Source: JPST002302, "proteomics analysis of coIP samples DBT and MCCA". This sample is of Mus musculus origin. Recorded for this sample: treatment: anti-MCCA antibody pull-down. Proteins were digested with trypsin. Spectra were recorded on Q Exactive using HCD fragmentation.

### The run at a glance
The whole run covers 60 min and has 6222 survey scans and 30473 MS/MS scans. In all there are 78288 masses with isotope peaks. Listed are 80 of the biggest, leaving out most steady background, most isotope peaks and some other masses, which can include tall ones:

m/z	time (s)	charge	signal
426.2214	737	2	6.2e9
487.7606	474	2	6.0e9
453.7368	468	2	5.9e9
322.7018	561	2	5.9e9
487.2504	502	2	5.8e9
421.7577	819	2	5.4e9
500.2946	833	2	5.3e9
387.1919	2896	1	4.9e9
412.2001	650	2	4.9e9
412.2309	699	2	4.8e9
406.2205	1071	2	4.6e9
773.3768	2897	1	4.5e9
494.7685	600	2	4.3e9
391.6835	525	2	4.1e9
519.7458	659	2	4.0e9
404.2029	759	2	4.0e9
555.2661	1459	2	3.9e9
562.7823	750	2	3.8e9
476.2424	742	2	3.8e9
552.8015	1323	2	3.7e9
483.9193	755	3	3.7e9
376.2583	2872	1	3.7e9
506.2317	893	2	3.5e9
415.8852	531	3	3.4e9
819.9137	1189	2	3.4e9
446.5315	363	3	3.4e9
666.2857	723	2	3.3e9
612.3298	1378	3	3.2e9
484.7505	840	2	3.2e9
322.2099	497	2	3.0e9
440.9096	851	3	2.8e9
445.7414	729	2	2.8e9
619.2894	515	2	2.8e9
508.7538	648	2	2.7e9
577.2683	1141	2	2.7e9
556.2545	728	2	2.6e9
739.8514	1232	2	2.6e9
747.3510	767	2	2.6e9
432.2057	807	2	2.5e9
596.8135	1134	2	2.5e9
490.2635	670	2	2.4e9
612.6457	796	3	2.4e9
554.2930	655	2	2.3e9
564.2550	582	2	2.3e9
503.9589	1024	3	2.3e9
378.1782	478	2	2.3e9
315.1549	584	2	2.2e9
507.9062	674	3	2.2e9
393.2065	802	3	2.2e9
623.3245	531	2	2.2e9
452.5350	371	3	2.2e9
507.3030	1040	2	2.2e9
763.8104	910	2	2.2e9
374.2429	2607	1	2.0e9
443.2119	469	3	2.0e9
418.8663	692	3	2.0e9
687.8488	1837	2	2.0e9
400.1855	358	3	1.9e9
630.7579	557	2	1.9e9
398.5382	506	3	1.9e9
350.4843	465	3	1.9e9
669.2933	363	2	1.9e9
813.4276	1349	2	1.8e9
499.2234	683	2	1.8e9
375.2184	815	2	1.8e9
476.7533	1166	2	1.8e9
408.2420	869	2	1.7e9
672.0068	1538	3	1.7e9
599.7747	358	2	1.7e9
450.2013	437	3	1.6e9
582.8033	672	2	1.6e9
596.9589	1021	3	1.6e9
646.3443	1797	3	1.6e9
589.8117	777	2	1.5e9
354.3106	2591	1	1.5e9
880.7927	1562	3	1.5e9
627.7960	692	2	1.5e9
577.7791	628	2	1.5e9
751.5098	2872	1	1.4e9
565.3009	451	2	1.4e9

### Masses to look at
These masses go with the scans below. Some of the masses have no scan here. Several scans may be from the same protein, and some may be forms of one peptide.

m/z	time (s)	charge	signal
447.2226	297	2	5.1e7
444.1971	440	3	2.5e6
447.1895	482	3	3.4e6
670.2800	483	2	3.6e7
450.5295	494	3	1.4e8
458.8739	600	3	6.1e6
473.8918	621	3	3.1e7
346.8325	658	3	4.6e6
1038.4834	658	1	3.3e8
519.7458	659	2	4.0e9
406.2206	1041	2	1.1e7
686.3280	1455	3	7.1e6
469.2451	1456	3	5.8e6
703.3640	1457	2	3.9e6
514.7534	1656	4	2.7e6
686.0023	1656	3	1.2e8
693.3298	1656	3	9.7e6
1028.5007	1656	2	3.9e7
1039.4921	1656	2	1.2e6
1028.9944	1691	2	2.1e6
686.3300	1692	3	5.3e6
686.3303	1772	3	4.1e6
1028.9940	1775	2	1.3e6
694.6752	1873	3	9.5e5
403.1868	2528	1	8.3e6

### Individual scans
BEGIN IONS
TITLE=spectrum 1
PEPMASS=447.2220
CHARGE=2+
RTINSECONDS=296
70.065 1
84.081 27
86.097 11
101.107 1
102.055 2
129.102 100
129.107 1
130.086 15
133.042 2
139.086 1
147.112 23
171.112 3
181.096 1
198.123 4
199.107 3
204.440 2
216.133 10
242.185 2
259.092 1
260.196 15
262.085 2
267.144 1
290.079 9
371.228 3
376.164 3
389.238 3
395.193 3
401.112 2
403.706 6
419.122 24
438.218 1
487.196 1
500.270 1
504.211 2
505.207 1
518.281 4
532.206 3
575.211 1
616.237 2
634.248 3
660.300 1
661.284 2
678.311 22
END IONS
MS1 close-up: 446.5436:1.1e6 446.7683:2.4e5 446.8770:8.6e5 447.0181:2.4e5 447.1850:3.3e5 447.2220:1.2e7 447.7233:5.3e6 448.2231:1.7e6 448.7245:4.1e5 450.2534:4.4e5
Annotated peaks: {"147.112": "y1 +K", "260.196": "y2 +I", "389.238": "y3 +E", "518.281": "y4 +E", "678.311": "y5 +C[Carbamidomethyl]", "403.706": "y6++ +K", "216.133": "b2 +SK", "376.164": "b3 +C[Carbamidomethyl]", "505.207": "b4 +E", "634.248": "b5 +E", "129.102": "y1-H2O", "130.086": "y1-NH3", "242.185": "y2-H2O", "371.228": "y3-H2O", "500.270": "y4-H2O", "660.300": "y5-H2O", "661.284": "y5-NH3", "395.193": "y6-NH3++", "198.123": "b2-H2O", "199.107": "b2-NH3", "487.196": "b4-H2O", "616.237": "b5-H2O", "438.218": "prec-H2O++", "259.092": "internal EE", "262.085": "internal C[Carbamidomethyl]E-CO", "290.079": "internal C[Carbamidomethyl]E", "401.112": "internal C[Carbamidomethyl]EE-H2O", "419.122": "internal C[Carbamidomethyl]EE", "532.206": "internal C[Carbamidomethyl]EEI", "84.081": "imm K-NH3", "86.097": "imm L/I", "101.107": "imm K", "102.055": "imm E", "133.042": "imm C(cam)"}
Leading candidate: SKC[Carbamidomethyl]EEIK
P(correct): 90%
Alternative assignments: none in contention

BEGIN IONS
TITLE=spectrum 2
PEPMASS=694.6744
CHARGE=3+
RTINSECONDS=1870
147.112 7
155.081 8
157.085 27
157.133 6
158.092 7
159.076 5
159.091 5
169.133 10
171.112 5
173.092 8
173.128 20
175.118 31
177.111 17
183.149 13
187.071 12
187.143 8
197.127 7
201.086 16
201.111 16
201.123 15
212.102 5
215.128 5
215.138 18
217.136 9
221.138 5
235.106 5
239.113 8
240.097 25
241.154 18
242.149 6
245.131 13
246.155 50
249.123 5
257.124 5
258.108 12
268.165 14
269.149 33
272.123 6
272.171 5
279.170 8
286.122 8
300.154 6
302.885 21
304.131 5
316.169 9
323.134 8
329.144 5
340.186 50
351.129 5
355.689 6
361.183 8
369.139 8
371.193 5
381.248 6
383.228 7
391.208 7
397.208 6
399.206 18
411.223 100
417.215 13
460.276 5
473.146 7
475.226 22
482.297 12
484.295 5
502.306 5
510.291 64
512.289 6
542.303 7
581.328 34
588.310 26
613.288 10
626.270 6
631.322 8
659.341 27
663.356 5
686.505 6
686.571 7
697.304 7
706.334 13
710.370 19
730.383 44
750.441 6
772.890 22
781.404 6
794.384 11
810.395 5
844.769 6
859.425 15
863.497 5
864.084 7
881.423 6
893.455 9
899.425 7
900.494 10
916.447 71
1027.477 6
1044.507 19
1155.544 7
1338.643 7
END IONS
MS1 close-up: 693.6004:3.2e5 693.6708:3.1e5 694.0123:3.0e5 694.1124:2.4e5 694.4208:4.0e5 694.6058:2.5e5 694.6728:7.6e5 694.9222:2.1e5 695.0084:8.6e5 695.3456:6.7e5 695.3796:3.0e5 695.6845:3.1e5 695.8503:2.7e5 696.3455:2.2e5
Annotated peaks: {"175.118": "y1 +R", "246.155": "y2 +A", "361.183": "y3 +D", "475.226": "y4 +N", "588.310": "y5 +L", "659.341": "y6 +A", "730.383": "y7 +A", "859.425": "y8 +E", "916.447": "y9 +G", "1044.507": "y10 +Q", "269.149": "b2 +[Delta:H(2)C(2)]-LE", "340.186": "b3 +A", "411.223": "b4 +A", "510.291": "b5 +V", "581.328": "b6 +A", "710.370": "b7 +E", "781.404": "b8 +A", "158.092": "y1-NH3", "899.425": "y9-NH3", "1027.477": "y10-NH3", "1155.544": "y11-NH3", "241.154": "a2", "383.228": "a4", "482.297": "a5", "159.076": "internal GE-CO", "171.112": "internal AV", "173.092": "internal EA-CO", "187.071": "internal GE", "201.086": "internal EA", "240.097": "internal EQ-H2O", "242.149": "internal AAV", "257.124": "internal QQ", "258.108": "internal EQ", "272.123": "internal EAA", "300.154": "internal VAE", "329.144": "internal AEQ", "371.193": "internal EAAV"}
Leading candidate: [Delta:H(2)C(2)]-LEAAVAEAEQQGEAALNDAR
P(correct): 90%
Alternative assignments: none in contention

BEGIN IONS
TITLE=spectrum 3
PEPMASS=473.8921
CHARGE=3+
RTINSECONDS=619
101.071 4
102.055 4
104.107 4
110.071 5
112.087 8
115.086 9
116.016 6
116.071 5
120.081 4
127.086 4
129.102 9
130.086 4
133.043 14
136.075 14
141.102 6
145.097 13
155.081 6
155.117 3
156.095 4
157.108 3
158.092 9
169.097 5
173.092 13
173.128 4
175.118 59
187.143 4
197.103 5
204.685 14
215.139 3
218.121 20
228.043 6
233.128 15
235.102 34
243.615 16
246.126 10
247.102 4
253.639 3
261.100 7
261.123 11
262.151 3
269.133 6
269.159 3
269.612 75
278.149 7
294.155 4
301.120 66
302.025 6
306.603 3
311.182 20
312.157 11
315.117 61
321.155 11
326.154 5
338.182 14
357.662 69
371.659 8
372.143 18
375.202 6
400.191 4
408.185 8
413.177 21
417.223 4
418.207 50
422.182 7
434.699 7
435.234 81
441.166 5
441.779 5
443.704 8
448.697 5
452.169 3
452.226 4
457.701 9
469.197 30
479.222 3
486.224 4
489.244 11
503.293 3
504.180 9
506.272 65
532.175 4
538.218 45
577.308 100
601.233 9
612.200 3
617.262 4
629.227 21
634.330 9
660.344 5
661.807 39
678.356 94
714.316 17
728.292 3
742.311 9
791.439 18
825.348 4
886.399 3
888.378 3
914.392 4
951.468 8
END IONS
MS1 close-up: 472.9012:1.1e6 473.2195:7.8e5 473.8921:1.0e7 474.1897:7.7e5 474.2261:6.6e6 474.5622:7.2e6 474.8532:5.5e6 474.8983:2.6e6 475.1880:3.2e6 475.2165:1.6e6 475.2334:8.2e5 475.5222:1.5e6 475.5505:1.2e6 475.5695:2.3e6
Annotated peaks: {"278.149": "y2 +MK", "914.392": "y7", "457.701": "y7++", "506.272": "b4", "253.639": "b4++", "577.308": "b5 +A", "714.316": "b6 +D[Cation:Na]", "357.662": "b6++", "422.182": "b7++ +E", "129.102": "y1-H2O", "130.086": "y1-NH3", "261.123": "y2-NH3", "448.697": "y7-H2O++", "489.244": "b4-NH3", "825.348": "b7-H2O", "413.177": "b7-H2O++", "102.055": "imm E", "136.075": "imm Y"}
Leading candidate: VDYKADEWLMK with a sodium ion in place of a proton (+21.982 Da); the site is not settled
P(correct): 55%
Alternative assignments: none in contention
From: Myosin-9 (Myh9, Q8VDD5) (or a close relative), if the peptide is right

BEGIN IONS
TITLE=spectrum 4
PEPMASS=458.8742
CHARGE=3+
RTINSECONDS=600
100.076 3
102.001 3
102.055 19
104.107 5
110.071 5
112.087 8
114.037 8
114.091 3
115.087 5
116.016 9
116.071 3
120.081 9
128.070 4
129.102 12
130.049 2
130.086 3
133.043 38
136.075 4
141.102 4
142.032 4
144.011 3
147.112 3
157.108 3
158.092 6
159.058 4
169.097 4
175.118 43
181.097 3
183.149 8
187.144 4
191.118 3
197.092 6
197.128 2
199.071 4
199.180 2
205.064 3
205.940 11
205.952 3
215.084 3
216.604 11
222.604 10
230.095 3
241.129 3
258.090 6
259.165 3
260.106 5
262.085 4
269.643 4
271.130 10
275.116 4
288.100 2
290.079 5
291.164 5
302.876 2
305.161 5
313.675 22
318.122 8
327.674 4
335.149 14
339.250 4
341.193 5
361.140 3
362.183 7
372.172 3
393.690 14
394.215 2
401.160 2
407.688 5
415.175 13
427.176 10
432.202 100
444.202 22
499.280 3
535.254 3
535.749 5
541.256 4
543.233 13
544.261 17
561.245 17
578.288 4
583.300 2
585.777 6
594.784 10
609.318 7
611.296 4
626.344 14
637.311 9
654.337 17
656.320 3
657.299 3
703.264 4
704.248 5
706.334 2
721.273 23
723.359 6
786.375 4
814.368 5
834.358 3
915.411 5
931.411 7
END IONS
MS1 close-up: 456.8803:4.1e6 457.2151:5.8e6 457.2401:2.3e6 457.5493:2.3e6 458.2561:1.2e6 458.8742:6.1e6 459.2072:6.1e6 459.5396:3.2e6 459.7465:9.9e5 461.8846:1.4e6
Annotated peaks: {"175.118": "y1 +R", "335.149": "y2 +C[Carbamidomethyl]", "432.202": "y3 +P", "216.604": "y3++", "561.245": "y4 +E", "721.273": "y5 +C[Carbamidomethyl]", "361.140": "y5++", "834.358": "y6 +I", "931.411": "y7 +P", "544.261": "y8++ +R", "594.784": "y9++ +T", "288.100": "b2 +[Delta:H(2)C(2)]-C[Carbamidomethyl]T", "444.202": "b3 +R", "222.604": "b3++", "541.256": "b4 +P", "271.130": "b4++", "654.337": "b5 +I", "327.674": "b5++", "814.368": "b6 +C[Carbamidomethyl]", "407.688": "b6++", "157.108": "y1-H2O", "158.092": "y1-NH3", "318.122": "y2-NH3", "415.175": "y3-NH3", "543.233": "y4-H2O", "703.264": "y5-H2O", "704.248": "y5-NH3", "535.254": "y8-H2O++", "535.749": "y8-NH3++", "585.777": "y9-H2O++", "427.176": "b3-NH3", "637.311": "b5-NH3", "159.058": "a1", "260.106": "a2", "626.344": "a5", "786.375": "a6", "230.095": "internal PC[Carbamidomethyl]-CO", "258.090": "internal PC[Carbamidomethyl]", "262.085": "internal C[Carbamidomethyl]E-CO", "290.079": "internal C[Carbamidomethyl]E", "102.055": "imm E", "112.087": "imm R-NH3", "133.043": "imm C(cam)"}
Leading candidate: [Delta:H(2)C(2)]-C[Carbamidomethyl]TRPIC[Carbamidomethyl]EPC[Carbamidomethyl]R
P(correct): 90%
Alternative assignments: none in contention

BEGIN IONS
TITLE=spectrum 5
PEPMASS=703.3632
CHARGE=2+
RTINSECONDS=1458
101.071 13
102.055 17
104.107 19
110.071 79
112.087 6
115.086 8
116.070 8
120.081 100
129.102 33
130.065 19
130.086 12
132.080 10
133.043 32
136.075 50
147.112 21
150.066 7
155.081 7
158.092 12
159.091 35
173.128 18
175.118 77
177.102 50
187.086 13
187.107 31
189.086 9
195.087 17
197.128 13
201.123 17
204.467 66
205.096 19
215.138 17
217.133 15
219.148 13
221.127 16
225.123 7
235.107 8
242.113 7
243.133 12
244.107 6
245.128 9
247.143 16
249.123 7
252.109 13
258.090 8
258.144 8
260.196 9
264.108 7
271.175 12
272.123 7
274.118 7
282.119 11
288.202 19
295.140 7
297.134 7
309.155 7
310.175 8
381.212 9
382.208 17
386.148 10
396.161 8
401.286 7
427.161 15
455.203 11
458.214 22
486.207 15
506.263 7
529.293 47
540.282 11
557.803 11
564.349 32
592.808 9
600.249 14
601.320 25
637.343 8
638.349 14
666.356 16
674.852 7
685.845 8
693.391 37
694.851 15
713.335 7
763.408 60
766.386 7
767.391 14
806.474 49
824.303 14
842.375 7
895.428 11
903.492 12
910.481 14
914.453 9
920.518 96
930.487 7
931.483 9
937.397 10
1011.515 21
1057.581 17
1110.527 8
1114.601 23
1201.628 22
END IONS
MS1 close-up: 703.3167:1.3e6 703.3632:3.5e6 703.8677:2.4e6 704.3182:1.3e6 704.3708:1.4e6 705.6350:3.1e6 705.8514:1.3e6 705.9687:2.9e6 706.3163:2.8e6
Annotated peaks: {"175.118": "y1 +R", "288.202": "y2 +L", "401.286": "y3 +L", "564.349": "y4 +Y", "693.391": "y5 +E", "806.474": "y6 +L", "920.518": "y7 +N", "1057.581": "y8 +H", "529.293": "y8++", "1114.601": "y9 +G", "557.803": "y9++", "1201.628": "y10 +S", "601.320": "y10++", "674.852": "y11++ +F", "205.096": "b2 +GF", "486.207": "b5 +SGH", "600.249": "b6 +N", "713.335": "b7 +L", "842.375": "b8 +E", "158.092": "y1-NH3", "271.175": "y2-NH3", "903.492": "y7-NH3", "592.808": "y10-NH3++", "187.086": "b2-H2O", "274.118": "b3-H2O", "177.102": "a2", "458.214": "a5", "694.851": "prec-NH3++", "195.087": "internal GH", "215.138": "internal LE-CO", "225.123": "internal LE-H2O", "235.107": "internal FS", "243.133": "internal LE", "252.109": "internal HN", "264.108": "internal SGH-H2O", "282.119": "internal SGH", "396.161": "internal SGHN", "102.055": "imm E", "110.071": "imm H", "112.087": "imm R-NH3", "120.081": "imm F", "136.075": "imm Y"}
Leading candidate: GFSGHNLEYLLR
P(correct): 99%
Alternative assignments: none in contention
From: Glutathione-specific gamma-glutamylcyclotransferase 1 (Chac1, Q8R3J5)

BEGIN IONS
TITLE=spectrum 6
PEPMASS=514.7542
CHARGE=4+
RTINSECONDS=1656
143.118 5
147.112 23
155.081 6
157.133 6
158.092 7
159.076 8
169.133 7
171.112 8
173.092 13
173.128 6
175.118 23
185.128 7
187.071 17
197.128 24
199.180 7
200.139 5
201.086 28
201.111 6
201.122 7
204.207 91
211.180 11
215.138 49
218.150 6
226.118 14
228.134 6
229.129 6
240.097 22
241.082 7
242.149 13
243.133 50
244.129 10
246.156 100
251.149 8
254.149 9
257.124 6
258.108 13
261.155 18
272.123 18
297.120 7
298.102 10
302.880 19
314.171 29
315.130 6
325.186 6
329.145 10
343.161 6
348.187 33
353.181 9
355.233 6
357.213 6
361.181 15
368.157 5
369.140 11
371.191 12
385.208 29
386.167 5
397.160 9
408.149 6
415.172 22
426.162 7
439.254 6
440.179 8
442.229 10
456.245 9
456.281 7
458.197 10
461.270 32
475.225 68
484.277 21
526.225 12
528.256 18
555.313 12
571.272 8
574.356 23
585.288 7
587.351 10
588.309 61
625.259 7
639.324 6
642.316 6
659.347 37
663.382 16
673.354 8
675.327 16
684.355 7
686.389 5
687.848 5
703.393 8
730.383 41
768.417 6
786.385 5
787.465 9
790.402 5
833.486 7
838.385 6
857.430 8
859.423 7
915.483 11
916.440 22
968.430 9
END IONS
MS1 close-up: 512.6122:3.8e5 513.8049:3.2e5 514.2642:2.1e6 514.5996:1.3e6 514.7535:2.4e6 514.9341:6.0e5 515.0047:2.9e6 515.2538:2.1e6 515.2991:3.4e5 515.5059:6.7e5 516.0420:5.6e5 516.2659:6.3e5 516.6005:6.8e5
Compared with scan 2, this peptide measures about 26.01 Da lighter. Recurring here: scan 2's y2, y3, y4, y5, y6, y7, y8 and y9. Moved by the same mass: that scan's b2 to 243.133, b3 to 314.171, b4 to 385.208, b5 to 484.277, b6 to 555.313.
Annotated peaks: {"175.118": "y1 +R", "246.156": "y2 +A", "361.181": "y3 +D", "475.225": "y4 +N", "588.309": "y5 +L", "659.347": "y6 +A", "730.383": "y7 +A", "859.423": "y8 +E", "916.440": "y9 +G", "243.133": "b2 +LE", "314.171": "b3 +A", "385.208": "b4 +A", "484.277": "b5 +V", "555.313": "b6 +A", "684.355": "b7 +E", "158.092": "y1-NH3", "229.129": "y2-NH3", "458.197": "y4-NH3", "642.316": "y6-NH3", "215.138": "a2", "357.213": "a4", "456.281": "a5", "240.097": "internal GEA-H2O", "242.149": "internal AAV", "258.108": "internal GEA", "272.123": "internal EAA", "297.120": "internal QGE-H2O", "315.130": "internal QGE", "329.145": "internal AEQ", "343.161": "internal LND", "368.157": "internal EQQ-H2O", "371.191": "internal EAAV", "386.167": "internal EQQ"}
Leading candidate: LEAAVAEAEQQGEAALNDAR
P(correct): 99%
Alternative assignments: none in contention

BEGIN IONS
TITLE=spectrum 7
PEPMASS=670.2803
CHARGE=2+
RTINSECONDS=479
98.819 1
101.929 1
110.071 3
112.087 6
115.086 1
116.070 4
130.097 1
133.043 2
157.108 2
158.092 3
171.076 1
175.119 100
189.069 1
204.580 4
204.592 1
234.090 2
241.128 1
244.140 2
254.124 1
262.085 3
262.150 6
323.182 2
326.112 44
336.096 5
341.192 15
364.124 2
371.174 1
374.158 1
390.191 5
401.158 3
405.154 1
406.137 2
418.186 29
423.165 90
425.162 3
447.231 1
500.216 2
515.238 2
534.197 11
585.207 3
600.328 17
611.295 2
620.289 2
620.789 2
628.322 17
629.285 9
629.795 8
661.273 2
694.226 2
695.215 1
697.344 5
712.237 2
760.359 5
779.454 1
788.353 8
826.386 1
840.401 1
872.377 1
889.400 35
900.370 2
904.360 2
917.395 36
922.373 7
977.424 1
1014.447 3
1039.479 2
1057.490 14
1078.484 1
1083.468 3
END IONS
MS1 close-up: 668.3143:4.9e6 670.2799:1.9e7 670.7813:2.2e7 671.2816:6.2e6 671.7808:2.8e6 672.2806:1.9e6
Annotated peaks: {"175.119": "y1 +R", "326.112": "y2 +C[Trioxidation]", "423.165": "y3 +P", "712.237": "y5 +C[Carbamidomethyl]E", "922.373": "y7 +PI", "1078.484": "y8 +R", "262.085": "b2 +C[Carbamidomethyl]T", "418.186": "b3 +R", "515.238": "b4 +P", "628.322": "b5 +I", "788.353": "b6 +C[Carbamidomethyl]", "917.395": "b7 +E", "1014.447": "b8 +P", "157.108": "y1-H2O", "158.092": "y1-NH3", "405.154": "y3-H2O", "406.137": "y3-NH3", "534.197": "y4-H2O", "694.226": "y5-H2O", "695.215": "y5-NH3", "904.360": "y7-H2O", "401.158": "b3-NH3", "611.295": "b5-NH3", "900.370": "b7-NH3", "133.043": "a1", "234.090": "a2", "390.191": "a3", "600.328": "a5", "760.359": "a6", "889.400": "a7", "661.273": "prec-H2O++", "371.174": "internal PIC[Carbamidomethyl]", "500.216": "internal PIC[Carbamidomethyl]E", "112.087": "imm R-NH3"}
Leading candidate: C[Carbamidomethyl]TRPIC[Carbamidomethyl]EPC[Trioxidation]R
P(correct): 90%
Alternative assignments: none in contention

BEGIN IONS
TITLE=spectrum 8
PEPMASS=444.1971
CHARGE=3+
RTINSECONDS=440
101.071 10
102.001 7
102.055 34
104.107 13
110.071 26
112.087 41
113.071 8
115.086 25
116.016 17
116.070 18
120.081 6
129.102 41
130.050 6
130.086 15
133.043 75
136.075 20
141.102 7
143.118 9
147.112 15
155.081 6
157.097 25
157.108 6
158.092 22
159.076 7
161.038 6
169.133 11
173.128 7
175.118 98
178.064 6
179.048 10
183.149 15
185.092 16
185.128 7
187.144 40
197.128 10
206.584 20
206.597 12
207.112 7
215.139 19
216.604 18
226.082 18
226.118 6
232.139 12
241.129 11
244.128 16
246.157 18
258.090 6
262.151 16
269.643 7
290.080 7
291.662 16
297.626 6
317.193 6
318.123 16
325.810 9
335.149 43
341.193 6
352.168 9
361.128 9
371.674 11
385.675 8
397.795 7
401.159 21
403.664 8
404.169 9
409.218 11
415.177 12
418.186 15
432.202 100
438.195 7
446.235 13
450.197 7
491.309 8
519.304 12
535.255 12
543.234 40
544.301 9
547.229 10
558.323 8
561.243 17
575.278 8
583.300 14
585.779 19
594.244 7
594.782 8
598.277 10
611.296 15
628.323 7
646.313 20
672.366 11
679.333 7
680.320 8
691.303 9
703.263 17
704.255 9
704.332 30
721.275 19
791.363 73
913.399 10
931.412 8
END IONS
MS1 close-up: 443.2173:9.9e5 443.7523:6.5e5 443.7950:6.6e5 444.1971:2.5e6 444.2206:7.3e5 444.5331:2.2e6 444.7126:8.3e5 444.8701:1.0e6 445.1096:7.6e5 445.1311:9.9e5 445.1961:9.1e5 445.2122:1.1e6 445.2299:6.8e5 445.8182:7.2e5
Compared with scan 7, this peptide measures about 8.98 Da lighter. Recurring here: that scan's b3, b5 and y1. Shifted by that mass: scan 7's y5 to 703.263, y7 to 913.399.
Annotated peaks: {"175.118": "y1 +R", "335.149": "y2 +C[Carbamidomethyl]", "432.202": "y3 +P", "216.604": "y3++", "543.234": "y4 +E[Dehydrated]", "703.263": "y5 +C[Carbamidomethyl]", "913.399": "y7 +PI", "535.255": "y8++ +R", "585.779": "y9++ +T", "418.186": "b3 +C[Carbamidomethyl]TR", "628.323": "b5 +PI", "450.197": "b7++ +C[Carbamidomethyl]E[Dehydrated]", "157.108": "y1-H2O", "158.092": "y1-NH3", "318.123": "y2-NH3", "415.177": "y3-NH3", "401.159": "b3-NH3", "611.296": "b5-NH3", "385.675": "b6-H2O++", "133.043": "a1", "438.195": "prec-H2O+++", "112.087": "imm R-NH3"}
Leading candidate: C[Carbamidomethyl]TRPIC[Carbamidomethyl]E[Dehydrated]PC[Carbamidomethyl]R
P(correct): 70%
Alternative assignments: none in contention

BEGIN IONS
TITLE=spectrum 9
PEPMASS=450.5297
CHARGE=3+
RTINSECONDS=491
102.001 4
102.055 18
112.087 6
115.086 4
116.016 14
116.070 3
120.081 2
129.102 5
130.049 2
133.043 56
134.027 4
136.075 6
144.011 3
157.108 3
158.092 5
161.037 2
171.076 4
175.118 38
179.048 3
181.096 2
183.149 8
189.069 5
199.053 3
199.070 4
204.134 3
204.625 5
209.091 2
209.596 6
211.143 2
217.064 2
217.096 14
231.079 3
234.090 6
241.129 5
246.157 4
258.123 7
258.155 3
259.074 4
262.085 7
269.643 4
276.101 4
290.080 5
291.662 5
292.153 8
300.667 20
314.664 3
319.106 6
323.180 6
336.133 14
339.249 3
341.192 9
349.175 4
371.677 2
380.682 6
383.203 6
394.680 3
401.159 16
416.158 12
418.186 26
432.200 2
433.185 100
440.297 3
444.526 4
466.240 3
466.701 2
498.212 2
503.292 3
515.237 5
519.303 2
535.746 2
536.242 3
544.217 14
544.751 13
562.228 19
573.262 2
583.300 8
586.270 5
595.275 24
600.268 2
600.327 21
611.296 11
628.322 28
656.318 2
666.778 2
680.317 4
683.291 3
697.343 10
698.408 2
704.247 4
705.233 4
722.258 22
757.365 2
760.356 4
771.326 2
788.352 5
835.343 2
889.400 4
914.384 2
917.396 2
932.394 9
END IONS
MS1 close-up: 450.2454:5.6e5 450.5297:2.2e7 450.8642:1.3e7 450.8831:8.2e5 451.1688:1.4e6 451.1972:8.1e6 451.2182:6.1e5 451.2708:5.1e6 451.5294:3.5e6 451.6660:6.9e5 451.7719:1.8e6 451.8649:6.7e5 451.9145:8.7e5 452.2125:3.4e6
Annotated peaks: none made
Leading candidate: unknown

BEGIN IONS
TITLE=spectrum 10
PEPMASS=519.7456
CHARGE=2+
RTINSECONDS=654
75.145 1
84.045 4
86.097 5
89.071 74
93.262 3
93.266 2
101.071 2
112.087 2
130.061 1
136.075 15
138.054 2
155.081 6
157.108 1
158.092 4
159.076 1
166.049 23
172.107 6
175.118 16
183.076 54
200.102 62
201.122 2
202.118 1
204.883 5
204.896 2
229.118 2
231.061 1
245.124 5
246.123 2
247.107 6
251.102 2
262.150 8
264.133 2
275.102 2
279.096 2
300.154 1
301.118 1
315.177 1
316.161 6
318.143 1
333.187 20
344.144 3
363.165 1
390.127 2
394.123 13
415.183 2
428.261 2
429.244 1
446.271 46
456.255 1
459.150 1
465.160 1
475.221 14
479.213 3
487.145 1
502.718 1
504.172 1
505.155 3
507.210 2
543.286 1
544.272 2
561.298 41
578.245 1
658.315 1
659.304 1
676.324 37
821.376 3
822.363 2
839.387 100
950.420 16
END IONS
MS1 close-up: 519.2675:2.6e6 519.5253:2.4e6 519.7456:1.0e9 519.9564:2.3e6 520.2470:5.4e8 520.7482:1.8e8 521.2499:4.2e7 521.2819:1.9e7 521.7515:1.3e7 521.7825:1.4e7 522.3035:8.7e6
Annotated peaks: {"175.118": "y1 +R", "262.150": "y2 +S", "333.187": "y3 +A", "446.271": "y4 +I", "561.298": "y5 +D", "676.324": "y6 +D", "839.387": "y7 +Y", "200.102": "b2 +AQ", "363.165": "b3 +Y", "157.108": "y1-H2O", "158.092": "y1-NH3", "245.124": "y2-NH3", "315.177": "y3-H2O", "316.161": "y3-NH3", "428.261": "y4-H2O", "429.244": "y4-NH3", "543.286": "y5-H2O", "544.272": "y5-NH3", "658.315": "y6-H2O", "659.304": "y6-NH3", "821.376": "y7-H2O", "822.363": "y7-NH3", "950.420": "y8-NH3", "475.221": "y8-H2O++", "183.076": "b2-NH3", "172.107": "a2", "159.076": "internal AS", "201.122": "internal DI-CO", "229.118": "internal DI", "231.061": "internal DD", "251.102": "internal YD-CO", "279.096": "internal YD", "300.154": "internal DIA", "344.144": "internal DDI", "394.123": "internal YDD", "415.183": "internal DDIA", "507.210": "internal YDDI", "84.045": "imm Q-NH3", "86.097": "imm L/I", "101.071": "imm Q", "112.087": "imm R-NH3", "136.075": "imm Y"}
Leading candidate: AQYDDIASR
P(correct): 99%
Alternative assignments: none in contention

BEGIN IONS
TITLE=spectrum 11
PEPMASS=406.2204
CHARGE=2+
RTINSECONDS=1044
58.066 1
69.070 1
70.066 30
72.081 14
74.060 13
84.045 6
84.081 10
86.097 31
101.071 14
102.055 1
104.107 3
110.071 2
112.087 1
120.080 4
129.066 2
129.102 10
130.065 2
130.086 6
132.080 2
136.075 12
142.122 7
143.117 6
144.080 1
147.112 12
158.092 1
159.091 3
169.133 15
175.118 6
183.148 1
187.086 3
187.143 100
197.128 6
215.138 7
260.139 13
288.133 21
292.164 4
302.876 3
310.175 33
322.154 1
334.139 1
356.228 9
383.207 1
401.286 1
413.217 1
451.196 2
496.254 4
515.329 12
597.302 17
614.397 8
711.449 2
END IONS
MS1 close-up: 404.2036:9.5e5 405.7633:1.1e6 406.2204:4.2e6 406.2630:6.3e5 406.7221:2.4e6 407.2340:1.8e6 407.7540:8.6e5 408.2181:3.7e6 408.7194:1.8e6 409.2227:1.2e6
Annotated peaks: {"147.112": "y1 +K", "496.254": "y4 +AFM", "597.302": "y5 +T", "215.138": "b2 +TI", "129.102": "y1-H2O", "130.086": "y1-NH3", "197.128": "b2-H2O", "74.060": "a1", "187.143": "a2", "84.081": "imm K-NH3", "86.097": "imm L/I", "120.080": "imm F"}
Leading candidate: TITAFMK
P(correct): 40%
Alternative assignments: none in contention

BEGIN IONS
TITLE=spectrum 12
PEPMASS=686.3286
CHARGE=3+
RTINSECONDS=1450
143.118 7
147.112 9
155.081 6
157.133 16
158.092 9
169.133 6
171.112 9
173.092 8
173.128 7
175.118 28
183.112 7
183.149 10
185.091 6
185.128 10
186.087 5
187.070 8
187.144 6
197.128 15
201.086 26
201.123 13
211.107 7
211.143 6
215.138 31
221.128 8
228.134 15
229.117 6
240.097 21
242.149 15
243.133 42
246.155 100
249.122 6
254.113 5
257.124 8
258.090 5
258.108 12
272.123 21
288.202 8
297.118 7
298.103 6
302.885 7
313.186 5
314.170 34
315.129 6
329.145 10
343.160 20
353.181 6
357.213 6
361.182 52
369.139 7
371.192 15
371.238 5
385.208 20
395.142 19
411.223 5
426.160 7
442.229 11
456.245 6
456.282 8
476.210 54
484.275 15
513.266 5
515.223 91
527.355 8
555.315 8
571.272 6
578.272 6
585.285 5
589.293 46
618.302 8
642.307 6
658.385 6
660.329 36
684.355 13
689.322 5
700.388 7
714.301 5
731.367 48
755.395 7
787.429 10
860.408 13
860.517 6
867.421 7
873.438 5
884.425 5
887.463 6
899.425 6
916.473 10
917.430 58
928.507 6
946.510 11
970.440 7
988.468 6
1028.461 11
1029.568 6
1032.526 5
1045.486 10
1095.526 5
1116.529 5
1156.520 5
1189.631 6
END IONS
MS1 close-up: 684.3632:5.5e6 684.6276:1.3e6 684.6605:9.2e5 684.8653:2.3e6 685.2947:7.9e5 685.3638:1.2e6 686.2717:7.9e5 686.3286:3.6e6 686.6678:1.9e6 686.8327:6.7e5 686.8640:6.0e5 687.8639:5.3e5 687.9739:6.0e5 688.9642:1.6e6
Compared with scan 6, this peptide measures about 0.98 Da heavier. Recurring here: that scan's b3, b4, b5, b6, b7, y1, y2 and y3. Shifted by that mass: scan 6's y4 to 476.210, y5 to 589.293, y6 to 660.329, y7 to 731.367, y8 to 860.408.
Annotated peaks: {"175.118": "y1 +R", "246.155": "y2 +A", "361.182": "y3 +D", "476.210": "y4 +N[Deamidated]", "589.293": "y5 +L", "660.329": "y6 +A", "731.367": "y7 +A", "860.408": "y8 +E", "917.430": "y9 +G", "1045.486": "y10 +Q", "243.133": "b2 +LE", "314.170": "b3 +A", "385.208": "b4 +A", "484.275": "b5 +V", "555.315": "b6 +A", "684.355": "b7 +E", "755.395": "b8 +A", "884.425": "b9 +E", "158.092": "y1-NH3", "899.425": "y9-H2O", "1028.461": "y10-NH3", "1156.520": "y11-NH3", "578.272": "y11-H2O++", "215.138": "a2", "357.213": "a4", "456.282": "a5", "143.118": "internal AV-CO", "157.133": "internal AL-CO", "171.112": "internal AV", "173.092": "internal EA-CO", "185.128": "internal AL", "186.087": "internal QG", "187.070": "internal GE", "201.086": "internal EA", "201.123": "internal LN[Deamidated]-CO", "229.117": "internal LN[Deamidated]", "240.097": "internal EQ-H2O", "242.149": "internal AAV", "254.113": "internal EAA-H2O", "257.124": "internal QQ", "258.108": "internal EQ", "272.123": "internal EAA", "297.118": "internal QGE-H2O", "313.186": "internal AAVA", "315.129": "internal QGE", "329.145": "internal AEQ", "371.192": "internal EAAV"}
Leading candidate: LEAAVAEAEQQGEAALN[Deamidated]DAR
P(correct): 99%
Alternative assignments: none in contention

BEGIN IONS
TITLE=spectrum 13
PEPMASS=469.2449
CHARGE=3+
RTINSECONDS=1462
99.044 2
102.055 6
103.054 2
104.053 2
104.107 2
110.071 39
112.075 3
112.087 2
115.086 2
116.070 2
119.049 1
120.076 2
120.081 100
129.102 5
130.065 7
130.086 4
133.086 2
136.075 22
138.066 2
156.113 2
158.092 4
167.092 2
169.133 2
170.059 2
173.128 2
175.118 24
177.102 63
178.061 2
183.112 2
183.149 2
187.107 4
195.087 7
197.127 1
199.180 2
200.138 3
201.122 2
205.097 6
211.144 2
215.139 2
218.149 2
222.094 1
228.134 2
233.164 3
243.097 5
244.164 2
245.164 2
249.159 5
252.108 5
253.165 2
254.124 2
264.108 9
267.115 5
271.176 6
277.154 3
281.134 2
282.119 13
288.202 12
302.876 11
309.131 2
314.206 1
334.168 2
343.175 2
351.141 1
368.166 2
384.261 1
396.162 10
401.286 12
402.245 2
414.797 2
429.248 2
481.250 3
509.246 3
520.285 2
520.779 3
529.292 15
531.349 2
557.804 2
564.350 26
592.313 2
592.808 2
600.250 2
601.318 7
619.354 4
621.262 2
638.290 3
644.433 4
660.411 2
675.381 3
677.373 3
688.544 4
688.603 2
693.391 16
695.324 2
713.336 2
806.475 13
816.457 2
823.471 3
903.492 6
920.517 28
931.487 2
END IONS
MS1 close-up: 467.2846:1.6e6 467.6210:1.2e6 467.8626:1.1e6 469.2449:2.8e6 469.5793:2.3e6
The same neutral mass as scan 5, in a different charge state and at about the same time. The peaks in common include scan 5's y3, y4, y5, y6, y7, y8++, y9++ and y10++.
Annotated peaks: {"175.118": "y1 +R", "288.202": "y2 +L", "401.286": "y3 +L", "564.350": "y4 +Y", "693.391": "y5 +E", "806.475": "y6 +L", "920.517": "y7 +N", "529.292": "y8++ +H", "557.804": "y9++ +G", "601.318": "y10++ +S", "205.097": "b2 +GF", "600.250": "b6", "713.336": "b7 +L", "158.092": "y1-NH3", "271.176": "y2-NH3", "384.261": "y3-NH3", "675.381": "y5-H2O", "903.492": "y7-NH3", "520.285": "y8-H2O++", "520.779": "y8-NH3++", "592.313": "y10-H2O++", "592.808": "y10-NH3++", "695.324": "b7-H2O", "177.102": "a2", "167.092": "internal GH-CO", "195.087": "internal GH", "200.138": "internal NL-CO", "228.134": "internal NL", "249.159": "internal YL-CO", "252.108": "internal HN", "264.108": "internal SGH-H2O", "277.154": "internal YL", "282.119": "internal SGH", "309.131": "internal GHN", "396.162": "internal SGHN", "102.055": "imm E", "110.071": "imm H", "112.087": "imm R-NH3", "120.081": "imm F", "136.075": "imm Y"}
Leading candidate: GFSGHNLEYLLR
P(correct): 99%
Alternative assignments: none in contention
From: Glutathione-specific gamma-glutamylcyclotransferase 1 (Chac1, Q8R3J5)

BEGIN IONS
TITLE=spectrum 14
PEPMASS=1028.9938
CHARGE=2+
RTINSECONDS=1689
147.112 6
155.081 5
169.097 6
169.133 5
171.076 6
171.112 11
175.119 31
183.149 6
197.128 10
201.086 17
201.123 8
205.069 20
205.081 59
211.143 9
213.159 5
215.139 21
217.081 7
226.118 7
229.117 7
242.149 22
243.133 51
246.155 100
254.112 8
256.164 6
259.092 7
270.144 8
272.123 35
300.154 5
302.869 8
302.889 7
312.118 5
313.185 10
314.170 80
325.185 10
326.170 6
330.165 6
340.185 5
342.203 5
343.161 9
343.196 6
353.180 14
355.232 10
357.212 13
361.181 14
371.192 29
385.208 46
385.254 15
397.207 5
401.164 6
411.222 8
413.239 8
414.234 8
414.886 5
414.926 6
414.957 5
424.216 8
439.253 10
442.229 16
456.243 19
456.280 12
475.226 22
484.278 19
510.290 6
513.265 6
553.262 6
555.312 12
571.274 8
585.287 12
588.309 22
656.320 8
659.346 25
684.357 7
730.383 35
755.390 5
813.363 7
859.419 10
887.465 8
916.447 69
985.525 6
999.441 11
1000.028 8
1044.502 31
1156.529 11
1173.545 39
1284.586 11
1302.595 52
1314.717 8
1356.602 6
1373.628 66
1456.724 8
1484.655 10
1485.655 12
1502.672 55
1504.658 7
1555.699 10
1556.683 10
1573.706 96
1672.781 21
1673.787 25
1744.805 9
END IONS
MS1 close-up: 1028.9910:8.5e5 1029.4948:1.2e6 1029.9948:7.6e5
Same neutral mass as scan 12, in a different charge state, but 4 min later. A modification may sit on another residue here, which would move the fragments between the two sites. The peaks in common include that scan's b4, b5, b6, b7, b8, y1, y2 and y3.
Annotated peaks: {"175.119": "y1 +R", "246.155": "y2 +A", "361.181": "y3 +D", "475.226": "y4 +N", "588.309": "y5 +L", "659.346": "y6 +A", "730.383": "y7 +A", "859.419": "y8 +E", "916.447": "y9 +G", "1044.502": "y10 +Q", "1173.545": "y11 +Q[Deamidated]", "1302.595": "y12 +E", "1373.628": "y13 +A", "1502.672": "y14 +E", "1573.706": "y15 +A", "1672.781": "y16 +V", "243.133": "b2 +LE", "314.170": "b3 +A", "385.208": "b4 +A", "484.278": "b5 +V", "555.312": "b6 +A", "684.357": "b7 +E", "755.390": "b8 +A", "1156.529": "y11-NH3", "1284.586": "y12-H2O", "1356.602": "y13-NH3", "1484.655": "y14-H2O", "1485.655": "y14-NH3", "1555.699": "y15-H2O", "1556.683": "y15-NH3", "215.139": "a2", "357.212": "a4", "456.280": "a5", "171.112": "internal AV", "201.086": "internal EA", "242.149": "internal AAV", "254.112": "internal EAA-H2O", "256.164": "internal AAL", "259.092": "internal EQ[Deamidated]", "272.123": "internal EAA", "300.154": "internal VAE", "313.185": "internal AAVA", "343.161": "internal LND", "371.192": "internal EAAV", "401.164": "internal AEAE", "1673.787": "y16 isotope"}
Leading candidate: LEAAVAEAEQ[Deamidated]QGEAALNDAR
P(correct): 95%
Alternative assignments: none in contention

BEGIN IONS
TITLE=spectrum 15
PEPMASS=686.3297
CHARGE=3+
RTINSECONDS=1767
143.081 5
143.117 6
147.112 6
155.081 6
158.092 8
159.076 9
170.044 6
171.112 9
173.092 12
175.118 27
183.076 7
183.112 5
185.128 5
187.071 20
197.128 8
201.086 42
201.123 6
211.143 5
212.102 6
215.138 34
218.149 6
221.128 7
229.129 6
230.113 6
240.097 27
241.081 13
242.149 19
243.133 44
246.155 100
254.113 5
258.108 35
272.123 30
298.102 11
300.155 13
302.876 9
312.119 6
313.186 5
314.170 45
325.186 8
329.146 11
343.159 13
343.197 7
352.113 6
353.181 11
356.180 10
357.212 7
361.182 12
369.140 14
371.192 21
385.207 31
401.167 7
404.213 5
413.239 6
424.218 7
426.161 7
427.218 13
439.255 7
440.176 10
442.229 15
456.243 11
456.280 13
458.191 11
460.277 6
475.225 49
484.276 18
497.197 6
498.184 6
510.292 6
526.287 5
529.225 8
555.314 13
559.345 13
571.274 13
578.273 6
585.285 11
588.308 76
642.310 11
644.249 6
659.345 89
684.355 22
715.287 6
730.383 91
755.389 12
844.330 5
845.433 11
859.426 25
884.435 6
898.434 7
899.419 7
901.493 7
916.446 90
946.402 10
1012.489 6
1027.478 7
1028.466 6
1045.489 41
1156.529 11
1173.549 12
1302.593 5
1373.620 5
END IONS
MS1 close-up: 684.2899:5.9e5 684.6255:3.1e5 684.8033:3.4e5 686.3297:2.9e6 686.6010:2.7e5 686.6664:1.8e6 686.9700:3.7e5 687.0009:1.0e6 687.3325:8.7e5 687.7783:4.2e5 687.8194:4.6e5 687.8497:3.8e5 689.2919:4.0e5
Same precursor as scan 12, but 5 min later. A modification may sit on another residue here, which would move the fragments between the two sites. Shared peaks include scan 12's b6, b7, b8, b9, y1, y2, y3 and y10.
Annotated peaks: {"175.118": "y1 +R", "246.155": "y2 +A", "361.182": "y3 +D", "475.225": "y4 +N", "588.308": "y5 +L", "659.345": "y6 +A", "730.383": "y7 +A", "859.426": "y8 +E", "916.446": "y9 +G", "1045.489": "y10 +Q[Deamidated]", "1173.549": "y11 +Q", "1302.593": "y12 +E", "1373.620": "y13 +A", "243.133": "b2 +LE", "314.170": "b3 +A", "385.207": "b4 +A", "484.276": "b5 +V", "555.314": "b6 +A", "684.355": "b7 +E", "755.389": "b8 +A", "884.435": "b9 +E", "1012.489": "b10 +Q", "158.092": "y1-NH3", "229.129": "y2-NH3", "898.434": "y9-H2O", "899.419": "y9-NH3", "1027.478": "y10-H2O", "1028.466": "y10-NH3", "1156.529": "y11-NH3", "578.273": "y11-H2O++", "215.138": "a2", "357.212": "a4", "456.280": "a5", "143.081": "internal AA", "143.117": "internal AV-CO", "159.076": "internal Q[Deamidated]G-CO", "171.112": "internal AV", "173.092": "internal EA-CO", "183.076": "internal EA-H2O", "185.128": "internal AL", "187.071": "internal Q[Deamidated]G", "201.086": "internal EA", "230.113": "internal EQ-CO", "240.097": "internal EQ-H2O", "242.149": "internal AAV", "254.113": "internal EAA-H2O", "258.108": "internal EQ", "272.123": "internal EAA", "300.155": "internal VAE", "313.186": "internal AAVA", "329.146": "internal AEQ", "343.159": "internal LND", "371.192": "internal EAAV", "401.167": "internal AEAE"}
Leading candidate: LEAAVAEAEQQ[Deamidated]GEAALNDAR
P(correct): 99%
Alternative assignments: none in contention

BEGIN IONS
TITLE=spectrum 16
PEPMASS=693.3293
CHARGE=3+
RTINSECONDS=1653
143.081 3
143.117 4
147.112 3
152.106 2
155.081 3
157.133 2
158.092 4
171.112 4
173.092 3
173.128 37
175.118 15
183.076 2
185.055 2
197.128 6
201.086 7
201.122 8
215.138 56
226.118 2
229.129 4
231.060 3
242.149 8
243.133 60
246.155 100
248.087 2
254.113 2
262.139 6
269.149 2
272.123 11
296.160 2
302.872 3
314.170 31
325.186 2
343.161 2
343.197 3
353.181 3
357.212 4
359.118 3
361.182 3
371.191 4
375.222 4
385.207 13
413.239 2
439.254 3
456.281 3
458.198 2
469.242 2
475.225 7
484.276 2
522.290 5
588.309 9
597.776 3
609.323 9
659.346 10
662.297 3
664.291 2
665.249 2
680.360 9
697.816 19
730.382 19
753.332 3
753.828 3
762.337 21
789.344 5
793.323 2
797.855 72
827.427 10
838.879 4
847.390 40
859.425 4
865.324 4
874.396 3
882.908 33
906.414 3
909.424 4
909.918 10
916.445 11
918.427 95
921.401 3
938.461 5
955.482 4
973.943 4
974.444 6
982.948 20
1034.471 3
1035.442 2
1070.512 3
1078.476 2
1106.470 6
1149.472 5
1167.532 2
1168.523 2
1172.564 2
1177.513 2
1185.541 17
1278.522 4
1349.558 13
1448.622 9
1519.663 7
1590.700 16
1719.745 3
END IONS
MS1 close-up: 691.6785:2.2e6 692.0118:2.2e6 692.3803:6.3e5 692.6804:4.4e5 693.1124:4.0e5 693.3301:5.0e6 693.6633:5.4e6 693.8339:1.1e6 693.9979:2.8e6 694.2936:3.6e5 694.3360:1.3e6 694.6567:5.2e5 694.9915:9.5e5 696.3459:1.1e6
Against scan 6, the neutral mass is about 21.98 Da heavier. Shared peaks include that scan's y2, y3, y4, y5, y6, y7, y8 and y9.
Annotated peaks: {"175.118": "y1 +R", "246.155": "y2 +A", "361.182": "y3 +D", "475.225": "y4 +N", "588.309": "y5 +L", "659.346": "y6 +A", "730.382": "y7 +A", "859.425": "y8 +E", "916.445": "y9 +G", "1172.564": "y11 +QQ", "662.297": "y12++ +E[Cation:Na]", "697.816": "y13++ +A", "762.337": "y14++ +E", "797.855": "y15++ +A", "847.390": "y16++ +V", "882.908": "y17++ +A", "918.427": "y18++ +A", "982.948": "y19++ +E", "243.133": "b2 +LE", "314.170": "b3 +A", "385.207": "b4 +A", "484.276": "b5 +V", "906.414": "b9", "1034.471": "b10 +Q", "158.092": "y1-NH3", "229.129": "y2-NH3", "458.198": "y4-NH3", "753.332": "y14-H2O++", "753.828": "y14-NH3++", "789.344": "y15-NH3++", "838.879": "y16-NH3++", "874.396": "y17-NH3++", "909.424": "y18-H2O++", "909.918": "y18-NH3++", "973.943": "y19-H2O++", "296.160": "b3-H2O", "215.138": "a2", "357.212": "a4", "456.281": "a5", "143.081": "internal AA", "143.117": "internal AV-CO", "171.112": "internal AV", "173.092": "internal EA-CO", "183.076": "internal EA-H2O", "201.086": "internal EA", "242.149": "internal AAV", "254.113": "internal EAA-H2O", "272.123": "internal EAA", "343.161": "internal LND", "371.191": "internal EAAV", "974.444": "y19-H2O++ isotope"}
Leading candidate: LEAAVAEAEQQGEAALNDAR with a sodium ion in place of a proton (+21.982 Da); the site is not settled
P(correct): 90%
Alternative assignments: none in contention

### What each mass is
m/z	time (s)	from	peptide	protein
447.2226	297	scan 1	SKC[Carbamidomethyl]EEIK	-
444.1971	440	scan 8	C[Carbamidomethyl]TRPIC[Carbamidomethyl]E[Dehydrated]PC[Carbamidomethyl]R (uncertain)	-
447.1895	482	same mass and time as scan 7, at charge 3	C[Carbamidomethyl]TRPIC[Carbamidomethyl]EPC[Trioxidation]R	-
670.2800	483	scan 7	C[Carbamidomethyl]TRPIC[Carbamidomethyl]EPC[Trioxidation]R	-
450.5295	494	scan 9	unknown	-
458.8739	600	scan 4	[Delta:H(2)C(2)]-C[Carbamidomethyl]TRPIC[Carbamidomethyl]EPC[Carbamidomethyl]R	-
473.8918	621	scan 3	VDYKADEWLMK plus a sodium ion in place of a proton (+21.982 Da), site not determined (uncertain)	Myh9 (or a close relative), if the peptide is right
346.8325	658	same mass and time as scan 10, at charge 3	AQYDDIASR	-
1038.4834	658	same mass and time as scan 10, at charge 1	AQYDDIASR	-
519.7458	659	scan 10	AQYDDIASR	-
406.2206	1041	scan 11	TITAFMK (only a guess)	-
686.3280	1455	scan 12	LEAAVAEAEQQGEAALN[Deamidated]DAR	-
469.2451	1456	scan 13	GFSGHNLEYLLR	Chac1
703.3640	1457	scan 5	GFSGHNLEYLLR	Chac1
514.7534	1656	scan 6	LEAAVAEAEQQGEAALNDAR	-
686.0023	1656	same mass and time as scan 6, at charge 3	LEAAVAEAEQQGEAALNDAR	-
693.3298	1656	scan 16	LEAAVAEAEQQGEAALNDAR and a sodium ion in place of a proton (+21.982 Da), position not fixed by the fragments	-
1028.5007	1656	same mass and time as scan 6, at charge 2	LEAAVAEAEQQGEAALNDAR	-
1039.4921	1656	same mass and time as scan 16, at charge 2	LEAAVAEAEQQGEAALNDAR with a sodium ion in place of a proton (+21.982 Da) (unlocalised)	-
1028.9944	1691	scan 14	LEAAVAEAEQ[Deamidated]QGEAALNDAR	-
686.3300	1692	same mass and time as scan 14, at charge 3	LEAAVAEAEQ[Deamidated]QGEAALNDAR	-
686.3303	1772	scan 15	LEAAVAEAEQQ[Deamidated]GEAALNDAR	-
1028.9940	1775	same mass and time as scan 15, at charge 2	LEAAVAEAEQQ[Deamidated]GEAALNDAR	-
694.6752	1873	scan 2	[Delta:H(2)C(2)]-LEAAVAEAEQQGEAALNDAR	-
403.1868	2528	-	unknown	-